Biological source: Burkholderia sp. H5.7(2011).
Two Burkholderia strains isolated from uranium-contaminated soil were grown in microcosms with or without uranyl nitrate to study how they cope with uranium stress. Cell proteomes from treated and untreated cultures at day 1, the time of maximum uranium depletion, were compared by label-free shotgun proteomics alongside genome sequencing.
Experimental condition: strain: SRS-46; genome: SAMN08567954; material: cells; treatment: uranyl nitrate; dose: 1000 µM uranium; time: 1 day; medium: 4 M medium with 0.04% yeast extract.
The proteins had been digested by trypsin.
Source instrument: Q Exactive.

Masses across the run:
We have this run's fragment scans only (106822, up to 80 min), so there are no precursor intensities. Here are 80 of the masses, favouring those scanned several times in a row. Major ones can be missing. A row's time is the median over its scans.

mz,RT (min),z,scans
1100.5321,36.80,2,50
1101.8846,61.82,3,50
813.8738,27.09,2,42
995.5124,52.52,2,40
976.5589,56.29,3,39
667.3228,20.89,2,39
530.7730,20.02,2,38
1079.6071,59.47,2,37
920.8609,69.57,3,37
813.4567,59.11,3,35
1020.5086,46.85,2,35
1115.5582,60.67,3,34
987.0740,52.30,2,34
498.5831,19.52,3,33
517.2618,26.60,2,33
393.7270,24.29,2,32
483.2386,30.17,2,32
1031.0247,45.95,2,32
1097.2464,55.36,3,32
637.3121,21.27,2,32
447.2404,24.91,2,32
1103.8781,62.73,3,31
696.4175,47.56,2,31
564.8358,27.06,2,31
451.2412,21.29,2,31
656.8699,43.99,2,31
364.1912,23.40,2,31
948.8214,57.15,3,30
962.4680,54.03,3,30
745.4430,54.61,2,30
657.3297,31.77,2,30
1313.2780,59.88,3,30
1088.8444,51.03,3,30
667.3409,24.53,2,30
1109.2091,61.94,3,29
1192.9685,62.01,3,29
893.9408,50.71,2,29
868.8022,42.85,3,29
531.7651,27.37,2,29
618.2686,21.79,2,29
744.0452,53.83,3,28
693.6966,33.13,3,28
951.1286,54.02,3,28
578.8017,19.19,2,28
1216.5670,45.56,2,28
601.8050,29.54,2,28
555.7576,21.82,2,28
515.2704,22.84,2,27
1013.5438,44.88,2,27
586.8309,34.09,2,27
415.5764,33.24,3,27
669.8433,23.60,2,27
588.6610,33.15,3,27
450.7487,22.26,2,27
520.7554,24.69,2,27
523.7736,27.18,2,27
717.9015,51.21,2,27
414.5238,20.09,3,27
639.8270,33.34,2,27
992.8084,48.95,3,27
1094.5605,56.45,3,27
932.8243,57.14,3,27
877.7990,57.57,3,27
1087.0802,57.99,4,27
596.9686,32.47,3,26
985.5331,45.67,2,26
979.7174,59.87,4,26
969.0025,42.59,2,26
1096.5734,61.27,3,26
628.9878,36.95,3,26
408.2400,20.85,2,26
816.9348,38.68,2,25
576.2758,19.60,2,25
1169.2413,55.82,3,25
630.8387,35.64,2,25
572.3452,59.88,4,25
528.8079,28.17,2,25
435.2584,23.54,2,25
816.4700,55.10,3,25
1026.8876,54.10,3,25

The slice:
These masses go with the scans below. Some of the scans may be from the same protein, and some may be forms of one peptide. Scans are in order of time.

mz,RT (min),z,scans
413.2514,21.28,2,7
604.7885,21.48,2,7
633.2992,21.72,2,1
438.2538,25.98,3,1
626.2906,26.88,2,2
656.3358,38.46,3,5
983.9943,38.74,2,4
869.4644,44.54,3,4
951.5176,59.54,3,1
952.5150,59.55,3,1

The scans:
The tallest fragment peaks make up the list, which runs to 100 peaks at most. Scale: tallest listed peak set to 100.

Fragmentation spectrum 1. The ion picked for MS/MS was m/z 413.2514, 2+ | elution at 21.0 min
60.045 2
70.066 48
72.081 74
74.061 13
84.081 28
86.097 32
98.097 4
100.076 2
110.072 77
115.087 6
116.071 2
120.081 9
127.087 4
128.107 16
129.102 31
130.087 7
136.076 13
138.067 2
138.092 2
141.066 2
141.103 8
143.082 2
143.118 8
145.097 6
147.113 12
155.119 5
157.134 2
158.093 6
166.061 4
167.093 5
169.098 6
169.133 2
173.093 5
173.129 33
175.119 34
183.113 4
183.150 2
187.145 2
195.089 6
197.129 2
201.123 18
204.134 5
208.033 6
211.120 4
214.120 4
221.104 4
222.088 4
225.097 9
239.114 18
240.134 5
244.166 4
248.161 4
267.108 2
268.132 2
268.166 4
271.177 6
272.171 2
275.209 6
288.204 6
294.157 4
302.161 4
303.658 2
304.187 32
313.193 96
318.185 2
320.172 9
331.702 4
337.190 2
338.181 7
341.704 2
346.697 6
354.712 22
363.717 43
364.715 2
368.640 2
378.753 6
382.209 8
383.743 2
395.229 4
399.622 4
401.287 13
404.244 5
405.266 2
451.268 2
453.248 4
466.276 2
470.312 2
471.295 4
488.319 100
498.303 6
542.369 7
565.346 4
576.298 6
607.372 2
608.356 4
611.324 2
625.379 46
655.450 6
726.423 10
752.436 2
Peak labels: 175.12 is y1 +R, 288.20 is y2 +L, 401.29 is y3 +L, 488.32 is y4 +S, 625.38 is y5 +H, 313.19 is y5++, 726.42 is y6 +T, 363.72 is y6++, 201.12 is b2 +VT, 338.18 is b3 +H, 158.09 is y1-NH3, 271.18 is y2-NH3, 470.31 is y4-H2O, 471.30 is y4-NH3, 607.37 is y5-H2O, 608.36 is y5-NH3, 304.19 is y5-H2O++, 354.71 is y6-H2O++, 183.11 is b2-H2O, 320.17 is b3-H2O, 173.13 is a2, 404.24 is precursor-H2O++, 211.12 is internal TH-CO, 221.10 is internal TH-H2O, 225.10 is internal HS, 239.11 is internal TH, 451.27 is internal HSLL, 60.05 is immonium S, 72.08 is immonium V, 74.06 is immonium T, 86.10 is immonium L/I, 110.07 is immonium H
Candidate sequences:
  VTHSLLR	near certain, 99%
Source protein: MarR family transcriptional regulator (WM16_28085, A0A124UD14, Burkholderia ubonensis)

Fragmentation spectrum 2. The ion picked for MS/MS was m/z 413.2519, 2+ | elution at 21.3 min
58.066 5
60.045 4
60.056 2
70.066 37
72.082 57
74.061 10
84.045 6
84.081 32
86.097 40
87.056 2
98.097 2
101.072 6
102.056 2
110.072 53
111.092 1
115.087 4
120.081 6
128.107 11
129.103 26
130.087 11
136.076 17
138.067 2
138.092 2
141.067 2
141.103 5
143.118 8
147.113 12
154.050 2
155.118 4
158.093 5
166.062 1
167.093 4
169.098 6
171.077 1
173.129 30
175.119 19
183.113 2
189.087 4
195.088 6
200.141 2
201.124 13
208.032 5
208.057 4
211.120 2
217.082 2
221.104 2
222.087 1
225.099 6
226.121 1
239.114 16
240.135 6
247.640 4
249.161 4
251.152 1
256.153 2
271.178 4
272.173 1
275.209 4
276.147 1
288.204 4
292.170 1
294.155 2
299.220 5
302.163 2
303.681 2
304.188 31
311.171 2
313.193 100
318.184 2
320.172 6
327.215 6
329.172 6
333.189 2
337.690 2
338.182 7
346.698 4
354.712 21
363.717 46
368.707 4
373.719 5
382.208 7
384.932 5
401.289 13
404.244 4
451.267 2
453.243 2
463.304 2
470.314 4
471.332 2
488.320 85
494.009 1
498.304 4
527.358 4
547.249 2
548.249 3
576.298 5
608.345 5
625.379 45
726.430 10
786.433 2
Same precursor as scan 1 and at about the same time. Recurring here: that scan's y1, y2, y3, y4, y5, y5++, y6 and y6++.
Peak labels: 175.12 is y1 +R, 288.20 is y2 +L, 401.29 is y3 +L, 488.32 is y4 +S, 625.38 is y5 +H, 313.19 is y5++, 726.43 is y6 +T, 363.72 is y6++, 201.12 is b2 +VT, 338.18 is b3 +H, 158.09 is y1-NH3, 271.18 is y2-NH3, 470.31 is y4-H2O, 304.19 is y5-H2O++, 354.71 is y6-H2O++, 183.11 is b2-H2O, 320.17 is b3-H2O, 173.13 is a2, 404.24 is precursor-H2O++, 211.12 is internal TH-CO, 221.10 is internal TH-H2O, 225.10 is internal HS, 239.11 is internal TH, 451.27 is internal HSLL, 60.05 is immonium S, 72.08 is immonium V, 74.06 is immonium T, 86.10 is immonium L/I, 110.07 is immonium H
Candidate sequences:
  VTHSLLR	near certain, 99%
Source protein: MarR family transcriptional regulator (WM16_28085, A0A124UD14, Burkholderia ubonensis)

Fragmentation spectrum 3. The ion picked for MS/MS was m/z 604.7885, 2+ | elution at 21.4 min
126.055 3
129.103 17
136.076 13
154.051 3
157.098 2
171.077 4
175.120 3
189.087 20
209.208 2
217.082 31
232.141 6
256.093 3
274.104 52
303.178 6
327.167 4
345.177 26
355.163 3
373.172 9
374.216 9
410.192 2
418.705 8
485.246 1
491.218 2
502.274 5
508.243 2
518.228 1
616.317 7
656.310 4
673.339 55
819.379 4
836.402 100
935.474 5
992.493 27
Peak labels: 175.12 is y1 +R, 232.14 is y2 +G, 303.18 is y3 +A, 374.22 is y4 +A, 502.27 is y5 +Q, 616.32 is y6 +N, 673.34 is y7 +G, 836.40 is y8 +Y, 418.71 is y8++, 935.47 is y9 +V, 992.49 is y10 +G, 217.08 is b2 +SE, 274.10 is b3 +G, 373.17 is b4 +V, 485.25 is y5-NH3, 656.31 is y7-NH3, 819.38 is y8-NH3, 410.19 is y8-NH3++, 256.09 is b3-H2O, 355.16 is b4-H2O, 518.23 is b5-H2O, 189.09 is a2, 345.18 is a4, 129.10 is internal GV-CO, 157.10 is internal GV, 136.08 is immonium Y
Candidate sequences:
  SEGVYGNQAAGR	near certain, 99%
Source protein: MarR family transcriptional regulator (WM16_28085, A0A124UD14, Burkholderia ubonensis)

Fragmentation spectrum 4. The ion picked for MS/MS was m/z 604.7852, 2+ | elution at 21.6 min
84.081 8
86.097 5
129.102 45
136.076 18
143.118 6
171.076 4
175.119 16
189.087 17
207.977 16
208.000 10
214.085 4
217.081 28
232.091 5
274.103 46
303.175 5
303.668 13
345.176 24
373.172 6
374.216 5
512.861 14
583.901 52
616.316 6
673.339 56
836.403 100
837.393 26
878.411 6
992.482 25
Same precursor as scan 3 and at about the same time. Shared peaks include scan 3's b4, y1, y3, y4, y6, y7, y8 and y10.
Peak labels: 175.12 is y1 +R, 303.18 is y3 +AG, 374.22 is y4 +A, 616.32 is y6 +NQ, 673.34 is y7 +G, 836.40 is y8 +Y, 992.48 is y10 +GV, 217.08 is b2 +SE, 274.10 is b3 +G, 373.17 is b4 +V, 189.09 is a2, 345.18 is a4, 136.08 is immonium Y
Candidate sequences:
  SEGVYGNQAAGR	near certain, 99%
Source protein: MarR family transcriptional regulator (WM16_28085, A0A124UD14, Burkholderia ubonensis)

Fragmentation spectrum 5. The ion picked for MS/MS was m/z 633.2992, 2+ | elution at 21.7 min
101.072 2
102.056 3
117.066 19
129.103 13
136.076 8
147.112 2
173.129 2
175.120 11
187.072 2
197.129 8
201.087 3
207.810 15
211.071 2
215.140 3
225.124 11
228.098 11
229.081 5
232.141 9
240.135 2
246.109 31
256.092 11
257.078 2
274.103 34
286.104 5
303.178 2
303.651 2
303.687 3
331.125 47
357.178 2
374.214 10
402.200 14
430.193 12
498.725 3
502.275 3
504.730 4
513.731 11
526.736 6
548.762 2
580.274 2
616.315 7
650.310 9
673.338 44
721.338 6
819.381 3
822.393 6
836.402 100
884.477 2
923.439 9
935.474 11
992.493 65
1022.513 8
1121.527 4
Compared with scan 3, this peptide measures about 57.02 Da heavier. Shared peaks include that scan's y3, y4, y5, y6, y7, y8, y9 and y10. Moved by the same mass: that scan's b2 to 274.10, b3 to 331.13, b4 to 430.19.
Peak labels: 175.12 is y1 +R, 232.14 is y2 +G, 303.18 is y3 +A, 374.21 is y4 +A, 502.28 is y5 +Q, 616.32 is y6 +N, 673.34 is y7 +G, 836.40 is y8 +Y, 935.47 is y9 +V, 992.49 is y10 +G, 1121.53 is y11 +E, 274.10 is b2 +(cam)-SE, 331.13 is b3 +G, 430.19 is b4 +V, 819.38 is y8-NH3, 256.09 is b2-H2O, 117.07 is a1, 246.11 is a2, 402.20 is a4, 187.07 is internal EG, 101.07 is immonium Q, 102.06 is immonium E, 136.08 is immonium Y
Candidate sequences:
  (cam)-SEGVYGNQAAGR	likely, 75%
  SE(cam)GVYGNQAAGR	long shot, 15%
These differ only in where the modification sits.
Source protein: MarR family transcriptional regulator (WM16_28085, A0A124UD14, Burkholderia ubonensis)

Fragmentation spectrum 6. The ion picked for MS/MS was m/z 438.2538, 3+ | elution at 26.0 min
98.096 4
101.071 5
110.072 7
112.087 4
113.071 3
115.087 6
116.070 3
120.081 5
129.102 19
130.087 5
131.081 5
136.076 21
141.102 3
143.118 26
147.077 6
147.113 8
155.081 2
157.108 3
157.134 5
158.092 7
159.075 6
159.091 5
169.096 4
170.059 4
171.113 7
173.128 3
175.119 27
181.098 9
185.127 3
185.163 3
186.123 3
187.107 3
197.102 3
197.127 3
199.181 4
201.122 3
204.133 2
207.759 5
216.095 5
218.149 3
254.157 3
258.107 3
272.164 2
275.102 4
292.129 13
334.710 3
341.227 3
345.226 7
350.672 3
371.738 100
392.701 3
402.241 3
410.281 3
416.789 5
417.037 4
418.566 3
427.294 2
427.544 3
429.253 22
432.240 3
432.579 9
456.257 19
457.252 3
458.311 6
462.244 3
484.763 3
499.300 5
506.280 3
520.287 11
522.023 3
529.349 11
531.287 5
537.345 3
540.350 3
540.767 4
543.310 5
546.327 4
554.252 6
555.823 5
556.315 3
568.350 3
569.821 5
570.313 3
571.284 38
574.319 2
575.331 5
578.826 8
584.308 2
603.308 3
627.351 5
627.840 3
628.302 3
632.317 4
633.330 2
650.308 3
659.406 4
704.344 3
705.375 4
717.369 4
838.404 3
Peak labels: 175.12 is y1 +R, 345.23 is y3 +AV, 458.31 is y4 +L, 529.35 is y5 +A, 371.74 is y7++ +GR, 429.25 is y8++ +D, 543.31 is y10++ +LD, 578.83 is y11++ +A, 341.23 is b3 +RAL, 456.26 is b4 +D, 571.28 is b5 +D, 628.30 is b6 +G, 484.76 is b9++ +RAL, 520.29 is b10++ +A, 569.82 is b11++ +V, 157.11 is y1-H2O, 158.09 is y1-NH3, 334.71 is y6-NH3++, 570.31 is y11-NH3++, 554.25 is b5-NH3, 432.58 is precursor-NH3+++, 143.12 is internal AV-CO, 157.13 is internal AL-CO, 171.11 is internal AV, 185.13 is internal AL, 112.09 is immonium R-NH3
Candidate sequences:
  RALDDGRALAVR	near certain, 99%
Source protein: MarR family transcriptional regulator (WM16_28085, A0A124UD14, Burkholderia ubonensis)

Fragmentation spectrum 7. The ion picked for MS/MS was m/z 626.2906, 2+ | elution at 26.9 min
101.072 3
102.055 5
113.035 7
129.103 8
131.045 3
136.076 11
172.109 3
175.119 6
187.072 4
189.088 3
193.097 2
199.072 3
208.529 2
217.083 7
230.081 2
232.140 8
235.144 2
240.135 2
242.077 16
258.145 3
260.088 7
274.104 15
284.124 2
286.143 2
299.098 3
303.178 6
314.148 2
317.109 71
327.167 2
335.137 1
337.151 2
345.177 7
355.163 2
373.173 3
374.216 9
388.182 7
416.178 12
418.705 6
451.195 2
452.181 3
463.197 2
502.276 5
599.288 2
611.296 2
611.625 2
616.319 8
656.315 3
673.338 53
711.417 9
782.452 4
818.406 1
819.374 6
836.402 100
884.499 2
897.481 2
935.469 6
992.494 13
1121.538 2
Relative to scan 3, this peptide measures about 43.00 Da heavier. Shared peaks include scan 3's y4, y5, y6, y7, y8, y8++, y9 and y10. Shifted by that mass: scan 3's b2 to 260.09, b3 to 317.11, b4 to 416.18.
Peak labels: 175.12 is y1 +R, 232.14 is y2 +G, 303.18 is y3 +A, 374.22 is y4 +A, 502.28 is y5 +Q, 616.32 is y6 +N, 673.34 is y7 +G, 836.40 is y8 +Y, 418.71 is y8++, 935.47 is y9 +V, 992.49 is y10 +G, 1121.54 is y11 +E, 131.05 is b1 +(carb)-S, 260.09 is b2 +E, 317.11 is b3 +G, 416.18 is b4 +V, 599.29 is y6-NH3, 656.32 is y7-NH3, 819.37 is y8-NH3, 242.08 is b2-H2O, 299.10 is b3-H2O, 388.18 is a4, 187.07 is internal EG, 314.15 is internal NQA, 335.14 is internal YGN, 463.20 is internal YGNQ, 101.07 is immonium Q, 102.06 is immonium E, 136.08 is immonium Y
Candidate sequences:
  (carb)-SEGVYGNQAAGR	very likely, 90%
Source protein: MarR family transcriptional regulator (WM16_28085, A0A124UD14, Burkholderia ubonensis)

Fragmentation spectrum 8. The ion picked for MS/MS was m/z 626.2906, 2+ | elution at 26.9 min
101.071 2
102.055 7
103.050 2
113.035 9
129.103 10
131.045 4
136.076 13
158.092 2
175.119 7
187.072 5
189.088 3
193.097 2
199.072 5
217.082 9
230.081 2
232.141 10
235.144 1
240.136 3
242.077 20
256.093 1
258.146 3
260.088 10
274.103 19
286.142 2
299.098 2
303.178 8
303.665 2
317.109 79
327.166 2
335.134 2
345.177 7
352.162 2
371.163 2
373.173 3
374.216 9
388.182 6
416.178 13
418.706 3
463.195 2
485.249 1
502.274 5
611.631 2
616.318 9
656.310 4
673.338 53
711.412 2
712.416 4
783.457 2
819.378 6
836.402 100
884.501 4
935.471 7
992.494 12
The same precursor as scan 7 and at about the same time. The peaks in common include scan 7's y4, y5, y6, y7, y8, y8++, y9 and y10.
Peak labels: 175.12 is y1 +R, 232.14 is y2 +G, 303.18 is y3 +A, 374.22 is y4 +A, 502.27 is y5 +Q, 616.32 is y6 +N, 673.34 is y7 +G, 836.40 is y8 +Y, 418.71 is y8++, 935.47 is y9 +V, 992.49 is y10 +G, 131.05 is b1 +(carb)-S, 260.09 is b2 +E, 317.11 is b3 +G, 416.18 is b4 +V, 158.09 is y1-NH3, 485.25 is y5-NH3, 656.31 is y7-NH3, 819.38 is y8-NH3, 242.08 is b2-H2O, 299.10 is b3-H2O, 103.05 is a1, 388.18 is a4, 187.07 is internal EG, 286.14 is internal EGV, 335.13 is internal YGN, 463.20 is internal YGNQ, 101.07 is immonium Q, 102.06 is immonium E, 136.08 is immonium Y
Candidate sequences:
  (carb)-SEGVYGNQAAGR	very likely, 90%
Source protein: MarR family transcriptional regulator (WM16_28085, A0A124UD14, Burkholderia ubonensis)

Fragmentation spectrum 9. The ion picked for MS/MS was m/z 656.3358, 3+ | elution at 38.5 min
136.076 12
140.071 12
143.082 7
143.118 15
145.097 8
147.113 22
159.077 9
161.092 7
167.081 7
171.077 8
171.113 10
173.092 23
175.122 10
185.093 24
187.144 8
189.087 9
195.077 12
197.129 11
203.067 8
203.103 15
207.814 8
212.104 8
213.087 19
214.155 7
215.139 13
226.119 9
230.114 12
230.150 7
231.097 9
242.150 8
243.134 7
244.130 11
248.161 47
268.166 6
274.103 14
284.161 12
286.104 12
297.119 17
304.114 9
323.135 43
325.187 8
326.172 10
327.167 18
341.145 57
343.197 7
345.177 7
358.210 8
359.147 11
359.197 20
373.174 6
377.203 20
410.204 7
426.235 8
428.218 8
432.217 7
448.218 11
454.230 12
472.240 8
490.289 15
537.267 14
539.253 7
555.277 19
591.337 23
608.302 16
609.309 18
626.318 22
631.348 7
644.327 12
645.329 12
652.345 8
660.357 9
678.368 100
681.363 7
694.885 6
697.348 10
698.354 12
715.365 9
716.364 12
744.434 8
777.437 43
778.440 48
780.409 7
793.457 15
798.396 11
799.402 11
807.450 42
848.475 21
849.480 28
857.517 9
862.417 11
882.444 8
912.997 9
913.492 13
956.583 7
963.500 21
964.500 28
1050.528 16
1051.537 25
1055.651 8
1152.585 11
Peak labels: 147.11 is y1 +K, 248.16 is y2 +T, 377.20 is y3 +E, 490.29 is y4 +L, 591.34 is y5 +T, 678.37 is y6 +S, 777.44 is y7 +V, 848.48 is y8 +A, 963.50 is y9 +D, 1050.53 is y10 +S, 231.10 is b2 +ET, 472.24 is b4 +QL, 644.33 is b6 +TA, 715.37 is b7 +A, 230.15 is y2-H2O, 359.20 is y3-H2O, 660.36 is y6-H2O, 213.09 is b2-H2O, 341.15 is b3-H2O, 454.23 is b4-H2O, 555.28 is b5-H2O, 626.32 is b6-H2O, 697.35 is b7-H2O, 798.40 is b8-H2O, 203.10 is a2, 226.12 is internal TAA-H2O, 244.13 is internal TAA, 274.10 is internal SDA, 286.10 is internal TSD-H2O, 304.11 is internal TSD, 325.19 is internal TQL-H2O, 343.20 is internal TQL, 345.18 is internal TAAT, 373.17 is internal SDAV
Candidate sequences:
  ETQLTAATTSDAVSTLETK	near certain, 99%
Source protein: MarR family transcriptional regulator (WM16_28085, A0A124UD14, Burkholderia ubonensis)

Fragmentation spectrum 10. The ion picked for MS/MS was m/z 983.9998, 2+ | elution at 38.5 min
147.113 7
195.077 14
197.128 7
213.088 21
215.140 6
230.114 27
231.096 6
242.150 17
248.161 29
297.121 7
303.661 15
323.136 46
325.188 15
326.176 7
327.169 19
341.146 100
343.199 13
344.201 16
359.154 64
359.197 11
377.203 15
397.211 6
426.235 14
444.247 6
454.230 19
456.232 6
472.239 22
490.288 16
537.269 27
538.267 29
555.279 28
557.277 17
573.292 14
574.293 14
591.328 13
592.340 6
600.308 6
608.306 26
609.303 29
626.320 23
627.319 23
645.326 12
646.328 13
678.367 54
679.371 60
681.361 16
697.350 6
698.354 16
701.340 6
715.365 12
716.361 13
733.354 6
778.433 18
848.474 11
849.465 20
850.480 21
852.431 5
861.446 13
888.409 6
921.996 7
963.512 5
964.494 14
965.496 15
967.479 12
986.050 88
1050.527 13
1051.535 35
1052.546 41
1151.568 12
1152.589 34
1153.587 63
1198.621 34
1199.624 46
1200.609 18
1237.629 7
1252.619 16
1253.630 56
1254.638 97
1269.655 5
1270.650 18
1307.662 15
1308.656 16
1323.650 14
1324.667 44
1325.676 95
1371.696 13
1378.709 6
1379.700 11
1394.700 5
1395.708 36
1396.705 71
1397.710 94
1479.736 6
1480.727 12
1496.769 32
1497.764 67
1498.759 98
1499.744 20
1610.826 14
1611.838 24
The same neutral mass as scan 9, in a different charge state and at about the same time. Shared peaks include scan 9's y2, y3, y4, y5, y6, y8, y9 and y10.
Peak labels: 147.11 is y1 +K, 248.16 is y2 +T, 377.20 is y3 +E, 490.29 is y4 +L, 591.33 is y5 +T, 678.37 is y6 +S, 848.47 is y8 +AV, 963.51 is y9 +D, 1050.53 is y10 +S, 1151.57 is y11 +T, 1252.62 is y12 +T, 1323.65 is y13 +A, 1394.70 is y14 +A, 231.10 is b2 +ET, 359.15 is b3 +Q, 472.24 is b4 +L, 573.29 is b5 +T, 715.37 is b7 +AA, 359.20 is y3-H2O, 213.09 is b2-H2O, 341.15 is b3-H2O, 454.23 is b4-H2O, 555.28 is b5-H2O, 626.32 is b6-H2O, 697.35 is b7-H2O, 444.25 is a4, 325.19 is internal TQL-H2O, 343.20 is internal TQL
Candidate sequences:
  ETQLTAATTSDAVSTLETK	near certain, 99%
Source protein: MarR family transcriptional regulator (WM16_28085, A0A124UD14, Burkholderia ubonensis)

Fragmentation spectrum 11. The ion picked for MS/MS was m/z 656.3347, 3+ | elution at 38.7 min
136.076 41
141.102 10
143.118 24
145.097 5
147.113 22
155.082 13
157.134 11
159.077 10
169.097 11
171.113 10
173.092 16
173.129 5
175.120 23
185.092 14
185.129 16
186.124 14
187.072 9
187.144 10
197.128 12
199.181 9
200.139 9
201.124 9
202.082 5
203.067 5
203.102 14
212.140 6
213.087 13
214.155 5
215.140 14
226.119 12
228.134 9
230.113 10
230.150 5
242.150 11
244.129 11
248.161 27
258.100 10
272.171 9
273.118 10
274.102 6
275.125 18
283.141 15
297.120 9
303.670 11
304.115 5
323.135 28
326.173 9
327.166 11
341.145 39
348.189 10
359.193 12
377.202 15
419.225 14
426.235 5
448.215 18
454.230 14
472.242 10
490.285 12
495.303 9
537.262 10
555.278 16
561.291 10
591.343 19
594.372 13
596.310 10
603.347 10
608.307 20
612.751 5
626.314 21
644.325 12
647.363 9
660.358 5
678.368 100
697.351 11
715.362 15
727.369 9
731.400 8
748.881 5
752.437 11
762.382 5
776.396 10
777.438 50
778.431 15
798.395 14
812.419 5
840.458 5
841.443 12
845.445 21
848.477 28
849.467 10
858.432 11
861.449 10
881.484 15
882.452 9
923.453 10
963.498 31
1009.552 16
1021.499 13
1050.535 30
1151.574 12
The same neutral mass as scan 10, at another charge and at about the same time. Shared peaks include scan 10's y2, y3, y4, y6, y8, y9, y10 and y11.
Peak labels: 147.11 is y1 +K, 248.16 is y2 +T, 377.20 is y3 +E, 490.29 is y4 +L, 591.34 is y5 +T, 678.37 is y6 +S, 777.44 is y7 +V, 848.48 is y8 +A, 963.50 is y9 +D, 1050.54 is y10 +S, 1151.57 is y11 +T, 472.24 is b4, 644.33 is b6 +TA, 715.36 is b7 +A, 230.15 is y2-H2O, 359.19 is y3-H2O, 660.36 is y6-H2O, 213.09 is b2-H2O, 341.15 is b3-H2O, 454.23 is b4-H2O, 555.28 is b5-H2O, 626.31 is b6-H2O, 697.35 is b7-H2O, 798.40 is b8-H2O, 203.10 is a2, 226.12 is internal TAA-H2O, 244.13 is internal TAA, 274.10 is internal SDA, 304.12 is internal TSD
Candidate sequences:
  ETQLTAATTSDAVSTLETK	near certain, 99%
Source protein: MarR family transcriptional regulator (WM16_28085, A0A124UD14, Burkholderia ubonensis)
Probable co-eluting peptide: RLPGAVSAEQLNQALASNK [z=3] - 348.19 is y3, 419.23 is y4, 495.30 is b5, 594.37 is b6, 603.35 is y6, 845.45 is y8, 881.48 is b9, 1009.55 is b10

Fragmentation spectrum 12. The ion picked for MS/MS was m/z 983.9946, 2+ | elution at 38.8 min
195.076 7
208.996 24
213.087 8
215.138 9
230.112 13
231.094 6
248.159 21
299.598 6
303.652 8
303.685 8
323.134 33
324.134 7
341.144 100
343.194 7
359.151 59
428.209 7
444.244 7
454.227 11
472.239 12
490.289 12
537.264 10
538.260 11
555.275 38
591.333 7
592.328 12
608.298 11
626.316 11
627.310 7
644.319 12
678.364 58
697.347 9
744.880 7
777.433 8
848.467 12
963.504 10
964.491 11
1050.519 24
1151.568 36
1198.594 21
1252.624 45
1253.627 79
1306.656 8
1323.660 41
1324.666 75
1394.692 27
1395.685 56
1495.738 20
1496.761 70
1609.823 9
The same neutral mass as scan 11, in a different charge state and at about the same time. The peaks in common include scan 11's y4, y5, y6, y7, y8, y9, y10 and y11.
Peak labels: 248.16 is y2 +TK, 490.29 is y4 +LE, 591.33 is y5 +T, 678.36 is y6 +S, 777.43 is y7 +V, 848.47 is y8 +A, 963.50 is y9 +D, 1050.52 is y10 +S, 1151.57 is y11 +T, 1252.62 is y12 +T, 1323.66 is y13 +A, 1394.69 is y14 +A, 1495.74 is y15 +T, 231.09 is b2 +ET, 359.15 is b3 +Q, 472.24 is b4 +L, 644.32 is b6 +TA, 213.09 is b2-H2O, 341.14 is b3-H2O, 454.23 is b4-H2O, 555.28 is b5-H2O, 626.32 is b6-H2O, 697.35 is b7-H2O, 444.24 is a4, 215.14 is internal LT, 230.11 is internal TQ, 343.19 is internal TQL
Candidate sequences:
  ETQLTAATTSDAVSTLETK	near certain, 99%
Source protein: MarR family transcriptional regulator (WM16_28085, A0A124UD14, Burkholderia ubonensis)

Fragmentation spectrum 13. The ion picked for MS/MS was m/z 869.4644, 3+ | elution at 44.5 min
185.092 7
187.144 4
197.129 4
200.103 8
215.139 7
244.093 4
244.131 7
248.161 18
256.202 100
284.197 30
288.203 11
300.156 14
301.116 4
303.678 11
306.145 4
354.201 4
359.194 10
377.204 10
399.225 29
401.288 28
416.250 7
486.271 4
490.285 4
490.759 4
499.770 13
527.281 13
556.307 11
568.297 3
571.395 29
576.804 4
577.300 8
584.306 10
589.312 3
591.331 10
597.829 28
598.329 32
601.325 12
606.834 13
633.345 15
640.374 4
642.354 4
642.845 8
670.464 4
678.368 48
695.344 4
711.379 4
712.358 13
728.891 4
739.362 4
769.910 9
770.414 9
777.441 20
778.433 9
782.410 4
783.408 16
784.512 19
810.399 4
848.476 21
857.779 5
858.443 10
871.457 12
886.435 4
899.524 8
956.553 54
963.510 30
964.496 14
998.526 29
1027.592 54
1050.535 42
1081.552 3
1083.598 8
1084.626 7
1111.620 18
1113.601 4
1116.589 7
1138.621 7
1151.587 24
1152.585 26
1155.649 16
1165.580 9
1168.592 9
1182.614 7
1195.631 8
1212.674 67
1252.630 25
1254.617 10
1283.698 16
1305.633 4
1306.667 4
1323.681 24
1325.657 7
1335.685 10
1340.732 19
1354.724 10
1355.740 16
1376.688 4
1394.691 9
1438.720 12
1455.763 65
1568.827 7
Relative to scan 9, the neutral mass is about 639.39 Da heavier. Recurring here: that scan's y3, y4, y5, y6, y7, y8, y9 and y10. Shifted by that mass: that scan's b4 to 1111.62 (b10 here), b6 to 1283.70 (b12 here), b7 to 1354.72 (b13 here).
Peak labels: 248.16 is y2 +TK, 377.20 is y3 +E, 490.29 is y4 +L, 591.33 is y5 +T, 678.37 is y6 +S, 777.44 is y7 +V, 848.48 is y8 +A, 963.51 is y9 +D, 1050.54 is y10 +S, 1151.59 is y11 +T, 1252.63 is y12 +T, 1323.68 is y13 +A, 1394.69 is y14 +A, 300.16 is b3 +LGE, 640.37 is b6 +IAR, 998.53 is b9 +ETQ, 499.77 is b9++, 1111.62 is b10 +L, 556.31 is b10++, 1212.67 is b11 +T, 606.83 is b11++, 1283.70 is b12 +A, 642.35 is b12++, 1354.72 is b13 +A, 1455.76 is b14 +T, 359.19 is y3-H2O, 1305.63 is y13-H2O, 1376.69 is y14-H2O, 739.36 is y15-H2O++, 490.76 is b9-H2O++, 1195.63 is b11-NH3, 597.83 is b11-H2O++, 598.33 is b11-NH3++, 633.35 is b12-H2O++, 769.91 is b15-H2O++, 770.41 is b15-NH3++, 187.14 is internal LT-CO, 197.13 is internal LT-H2O, 215.14 is internal LT, 244.13 is internal TAA, 1152.59 is y11 isotope
Candidate sequences:
  LGEIARETQLTAATTSDAVSTLETK	very likely, 90%
Source protein: MarR family transcriptional regulator (WM16_28085, A0A124UD14, Burkholderia ubonensis)

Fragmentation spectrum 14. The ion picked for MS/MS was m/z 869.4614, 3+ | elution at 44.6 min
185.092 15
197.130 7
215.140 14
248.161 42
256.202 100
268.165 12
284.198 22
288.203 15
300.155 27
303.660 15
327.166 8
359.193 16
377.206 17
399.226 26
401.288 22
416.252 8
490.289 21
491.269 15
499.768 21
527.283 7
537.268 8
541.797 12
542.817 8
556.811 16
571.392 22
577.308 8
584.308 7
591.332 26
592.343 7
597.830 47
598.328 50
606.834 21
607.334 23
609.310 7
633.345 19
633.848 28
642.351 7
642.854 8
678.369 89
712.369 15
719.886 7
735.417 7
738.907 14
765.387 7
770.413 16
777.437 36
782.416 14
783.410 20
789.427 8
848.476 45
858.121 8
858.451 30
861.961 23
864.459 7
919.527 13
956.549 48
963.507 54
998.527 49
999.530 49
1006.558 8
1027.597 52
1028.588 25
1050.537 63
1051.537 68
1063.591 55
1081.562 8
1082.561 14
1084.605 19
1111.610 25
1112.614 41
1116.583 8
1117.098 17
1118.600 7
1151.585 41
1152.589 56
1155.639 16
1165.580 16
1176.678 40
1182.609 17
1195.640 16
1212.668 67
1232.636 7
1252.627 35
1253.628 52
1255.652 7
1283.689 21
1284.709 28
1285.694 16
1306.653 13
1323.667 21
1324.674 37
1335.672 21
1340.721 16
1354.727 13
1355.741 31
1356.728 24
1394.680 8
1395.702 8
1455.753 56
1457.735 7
Same precursor as scan 13 and at about the same time. Shared peaks include scan 13's y7, y8, y9, y10, y11, y12, y13 and y14.
Peak labels: 248.16 is y2 +TK, 377.21 is y3 +E, 490.29 is y4 +L, 591.33 is y5 +T, 678.37 is y6 +S, 777.44 is y7 +V, 848.48 is y8 +A, 963.51 is y9 +D, 1050.54 is y10 +S, 1151.59 is y11 +T, 1252.63 is y12 +T, 1323.67 is y13 +A, 1394.68 is y14 +A, 300.16 is b3 +LGE, 998.53 is b9, 499.77 is b9++, 1111.61 is b10 +L, 1212.67 is b11 +T, 606.83 is b11++, 1283.69 is b12 +A, 642.35 is b12++, 1354.73 is b13 +A, 359.19 is y3-H2O, 1306.65 is y13-NH3, 1195.64 is b11-NH3, 597.83 is b11-H2O++, 598.33 is b11-NH3++, 633.35 is b12-H2O++, 633.85 is b12-NH3++, 719.89 is b14-NH3++, 770.41 is b15-NH3++, 999.53 is b20-H2O++, 197.13 is internal LT-H2O, 215.14 is internal LT, 607.33 is b11++ isotope, 642.85 is b12++ isotope, 1051.54 is y10 isotope, 1152.59 is y11 isotope, 1253.63 is y12 isotope
Candidate sequences:
  LGEIARETQLTAATTSDAVSTLETK	near certain, 99%
Source protein: MarR family transcriptional regulator (WM16_28085, A0A124UD14, Burkholderia ubonensis)

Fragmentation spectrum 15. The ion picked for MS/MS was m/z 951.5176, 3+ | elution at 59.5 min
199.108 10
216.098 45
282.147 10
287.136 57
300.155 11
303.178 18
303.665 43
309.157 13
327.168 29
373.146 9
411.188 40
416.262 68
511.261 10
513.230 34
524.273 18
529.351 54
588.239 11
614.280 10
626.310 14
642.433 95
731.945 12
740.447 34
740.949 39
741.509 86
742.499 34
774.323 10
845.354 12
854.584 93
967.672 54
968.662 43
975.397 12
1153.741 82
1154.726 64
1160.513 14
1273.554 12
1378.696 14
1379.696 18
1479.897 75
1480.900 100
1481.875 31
Peak labels: 303.18 is y2 +QR, 416.26 is y3 +L, 529.35 is y4 +L, 642.43 is y5 +L, 741.51 is y6 +V, 854.58 is y7 +L, 967.67 is y8 +I, 1153.74 is y10 +GE, 1479.90 is y13 +PTQ, 740.45 is y13++, 216.10 is b2 +SQ, 287.14 is b3 +A, 588.24 is b5 +WD, 774.32 is b6 +W, 845.35 is b7 +A, 731.95 is y13-NH3++, 199.11 is internal TP, 282.15 is internal TPT-H2O, 300.16 is internal TPT, 309.16 is internal PTQ-H2O, 327.17 is internal PTQ, 513.23 is internal PTQGE, 740.95 is y13++ isotope, 1480.90 is y13 isotope
Candidate sequences:
  SQAWDWAEGAGLTPTQGEILVLLLQR	very likely, 90%
Source protein: MarR family transcriptional regulator (WM16_28085, A0A124UD14, Burkholderia ubonensis)

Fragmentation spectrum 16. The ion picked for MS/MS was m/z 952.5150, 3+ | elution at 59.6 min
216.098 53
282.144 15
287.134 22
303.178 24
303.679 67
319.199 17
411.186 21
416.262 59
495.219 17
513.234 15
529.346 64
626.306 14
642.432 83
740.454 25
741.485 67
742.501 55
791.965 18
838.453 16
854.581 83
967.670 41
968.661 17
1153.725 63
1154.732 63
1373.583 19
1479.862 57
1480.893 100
Peak labels: 303.18 is y2 +QR, 416.26 is y3 +L, 529.35 is y4 +L, 642.43 is y5 +L, 741.49 is y6 +V, 854.58 is y7 +L, 967.67 is y8 +I, 1153.73 is y10 +GE, 1479.86 is y13 +PTQ, 740.45 is y13++, 216.10 is b2 +SQ, 287.13 is b3 +A, 513.23 is internal PTQGE, 1154.73 is y10 isotope
Candidate sequences:
  SQAWDWAEGAGLTPTQGEILVLLLQR isolated at M+3	very likely, 90%
Source protein: MarR family transcriptional regulator (WM16_28085, A0A124UD14, Burkholderia ubonensis)

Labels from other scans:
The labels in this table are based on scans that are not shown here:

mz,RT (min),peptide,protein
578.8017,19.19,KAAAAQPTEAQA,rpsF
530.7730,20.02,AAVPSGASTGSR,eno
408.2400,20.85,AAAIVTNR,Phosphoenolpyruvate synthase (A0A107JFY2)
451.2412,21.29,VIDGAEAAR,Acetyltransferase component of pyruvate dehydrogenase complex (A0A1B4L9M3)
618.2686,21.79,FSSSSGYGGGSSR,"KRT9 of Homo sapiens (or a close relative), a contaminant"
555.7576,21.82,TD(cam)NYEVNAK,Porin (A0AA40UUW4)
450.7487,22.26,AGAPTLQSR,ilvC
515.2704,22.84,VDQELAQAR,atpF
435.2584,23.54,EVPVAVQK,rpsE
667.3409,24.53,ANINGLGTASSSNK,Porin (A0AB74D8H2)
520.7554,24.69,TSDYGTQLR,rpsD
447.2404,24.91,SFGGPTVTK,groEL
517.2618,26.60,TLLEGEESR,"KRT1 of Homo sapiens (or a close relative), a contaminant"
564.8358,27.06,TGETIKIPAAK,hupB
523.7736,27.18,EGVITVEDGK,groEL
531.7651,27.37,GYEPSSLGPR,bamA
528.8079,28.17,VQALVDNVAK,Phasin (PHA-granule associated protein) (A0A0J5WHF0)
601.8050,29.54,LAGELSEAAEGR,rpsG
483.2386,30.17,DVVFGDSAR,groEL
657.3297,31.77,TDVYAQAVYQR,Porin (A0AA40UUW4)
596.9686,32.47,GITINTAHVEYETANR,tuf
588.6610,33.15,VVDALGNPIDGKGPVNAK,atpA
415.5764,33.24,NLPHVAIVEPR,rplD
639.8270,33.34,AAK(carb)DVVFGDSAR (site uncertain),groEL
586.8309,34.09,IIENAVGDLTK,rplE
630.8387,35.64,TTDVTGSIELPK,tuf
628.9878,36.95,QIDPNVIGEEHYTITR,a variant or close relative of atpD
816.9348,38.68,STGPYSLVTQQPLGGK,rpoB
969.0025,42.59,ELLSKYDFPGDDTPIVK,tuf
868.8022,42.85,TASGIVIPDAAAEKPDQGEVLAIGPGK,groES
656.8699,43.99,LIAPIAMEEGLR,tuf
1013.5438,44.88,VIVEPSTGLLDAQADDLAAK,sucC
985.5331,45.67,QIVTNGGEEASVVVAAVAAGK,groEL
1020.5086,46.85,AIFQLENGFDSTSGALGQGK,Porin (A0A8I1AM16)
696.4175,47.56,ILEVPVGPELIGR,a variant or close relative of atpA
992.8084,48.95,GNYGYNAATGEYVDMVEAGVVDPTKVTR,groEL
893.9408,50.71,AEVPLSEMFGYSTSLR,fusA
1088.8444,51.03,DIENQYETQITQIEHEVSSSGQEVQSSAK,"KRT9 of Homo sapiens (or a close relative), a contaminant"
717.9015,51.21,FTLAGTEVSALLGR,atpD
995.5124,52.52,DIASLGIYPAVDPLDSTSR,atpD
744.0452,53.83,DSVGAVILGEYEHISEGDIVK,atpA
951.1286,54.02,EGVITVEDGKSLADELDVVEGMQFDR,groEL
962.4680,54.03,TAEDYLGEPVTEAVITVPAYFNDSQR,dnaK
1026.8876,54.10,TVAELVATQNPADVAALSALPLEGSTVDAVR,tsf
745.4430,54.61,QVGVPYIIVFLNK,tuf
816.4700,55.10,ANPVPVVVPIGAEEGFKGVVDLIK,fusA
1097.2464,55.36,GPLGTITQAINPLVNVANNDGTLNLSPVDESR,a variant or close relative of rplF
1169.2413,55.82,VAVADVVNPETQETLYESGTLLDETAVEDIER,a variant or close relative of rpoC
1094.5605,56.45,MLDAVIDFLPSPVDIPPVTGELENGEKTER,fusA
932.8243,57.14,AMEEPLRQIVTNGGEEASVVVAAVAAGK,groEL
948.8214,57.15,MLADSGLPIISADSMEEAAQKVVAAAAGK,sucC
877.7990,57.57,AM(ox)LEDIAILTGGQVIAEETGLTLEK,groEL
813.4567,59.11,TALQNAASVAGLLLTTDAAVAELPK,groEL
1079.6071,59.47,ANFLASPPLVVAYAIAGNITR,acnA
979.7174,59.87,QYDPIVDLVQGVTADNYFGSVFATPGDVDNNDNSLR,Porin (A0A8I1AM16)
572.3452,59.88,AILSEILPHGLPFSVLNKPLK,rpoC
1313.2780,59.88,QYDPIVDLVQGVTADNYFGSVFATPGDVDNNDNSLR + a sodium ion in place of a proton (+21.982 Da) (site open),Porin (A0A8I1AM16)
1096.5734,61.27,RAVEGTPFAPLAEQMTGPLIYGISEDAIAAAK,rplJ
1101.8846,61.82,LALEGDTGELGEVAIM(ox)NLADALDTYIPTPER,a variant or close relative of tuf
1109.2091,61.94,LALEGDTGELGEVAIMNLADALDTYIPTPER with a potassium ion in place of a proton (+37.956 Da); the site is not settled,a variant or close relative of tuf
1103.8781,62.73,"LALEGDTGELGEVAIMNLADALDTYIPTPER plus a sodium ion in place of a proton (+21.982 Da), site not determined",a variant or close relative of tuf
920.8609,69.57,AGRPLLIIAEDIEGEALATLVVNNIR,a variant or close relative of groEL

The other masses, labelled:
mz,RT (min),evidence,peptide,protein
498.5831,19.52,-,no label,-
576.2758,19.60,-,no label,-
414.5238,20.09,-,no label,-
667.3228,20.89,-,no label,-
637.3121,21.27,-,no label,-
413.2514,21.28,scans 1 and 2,VTHSLLR,MarR family transcriptional regulator (A0A124UD14)
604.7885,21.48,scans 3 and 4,SEGVYGNQAAGR,MarR family transcriptional regulator (A0A124UD14)
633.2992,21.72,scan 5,(cam)-SEGVYGNQAAGR (site uncertain),MarR family transcriptional regulator (A0A124UD14)
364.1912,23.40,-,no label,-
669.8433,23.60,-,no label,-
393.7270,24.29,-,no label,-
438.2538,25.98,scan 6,RALDDGRALAVR,MarR family transcriptional regulator (A0A124UD14)
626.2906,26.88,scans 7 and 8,(carb)-SEGVYGNQAAGR,MarR family transcriptional regulator (A0A124UD14)
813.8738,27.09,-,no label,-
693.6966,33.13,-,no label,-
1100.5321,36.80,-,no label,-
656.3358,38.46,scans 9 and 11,ETQLTAATTSDAVSTLETK,MarR family transcriptional regulator (A0A124UD14)
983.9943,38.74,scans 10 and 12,ETQLTAATTSDAVSTLETK,MarR family transcriptional regulator (A0A124UD14)
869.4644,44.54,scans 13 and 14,LGEIARETQLTAATTSDAVSTLETK,MarR family transcriptional regulator (A0A124UD14)
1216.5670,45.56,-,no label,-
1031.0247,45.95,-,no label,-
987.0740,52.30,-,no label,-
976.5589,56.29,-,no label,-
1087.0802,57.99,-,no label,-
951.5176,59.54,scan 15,SQAWDWAEGAGLTPTQGEILVLLLQR,MarR family transcriptional regulator (A0A124UD14)
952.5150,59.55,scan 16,SQAWDWAEGAGLTPTQGEILVLLLQR isolated at M+3,MarR family transcriptional regulator (A0A124UD14)
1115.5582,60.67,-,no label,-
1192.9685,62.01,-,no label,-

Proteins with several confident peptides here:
- Scans 1, 2, 3, 4, 5, 6, 7, 8, 9, 10, 11, 12, 13, 14, 15 and 16: 6 peptides of MarR family transcriptional regulator (WM16_28085, A0A124UD14, Burkholderia ubonensis). These scans cover residues 2-20, 27-52, 58-82 and 89-100 of its 214 residues.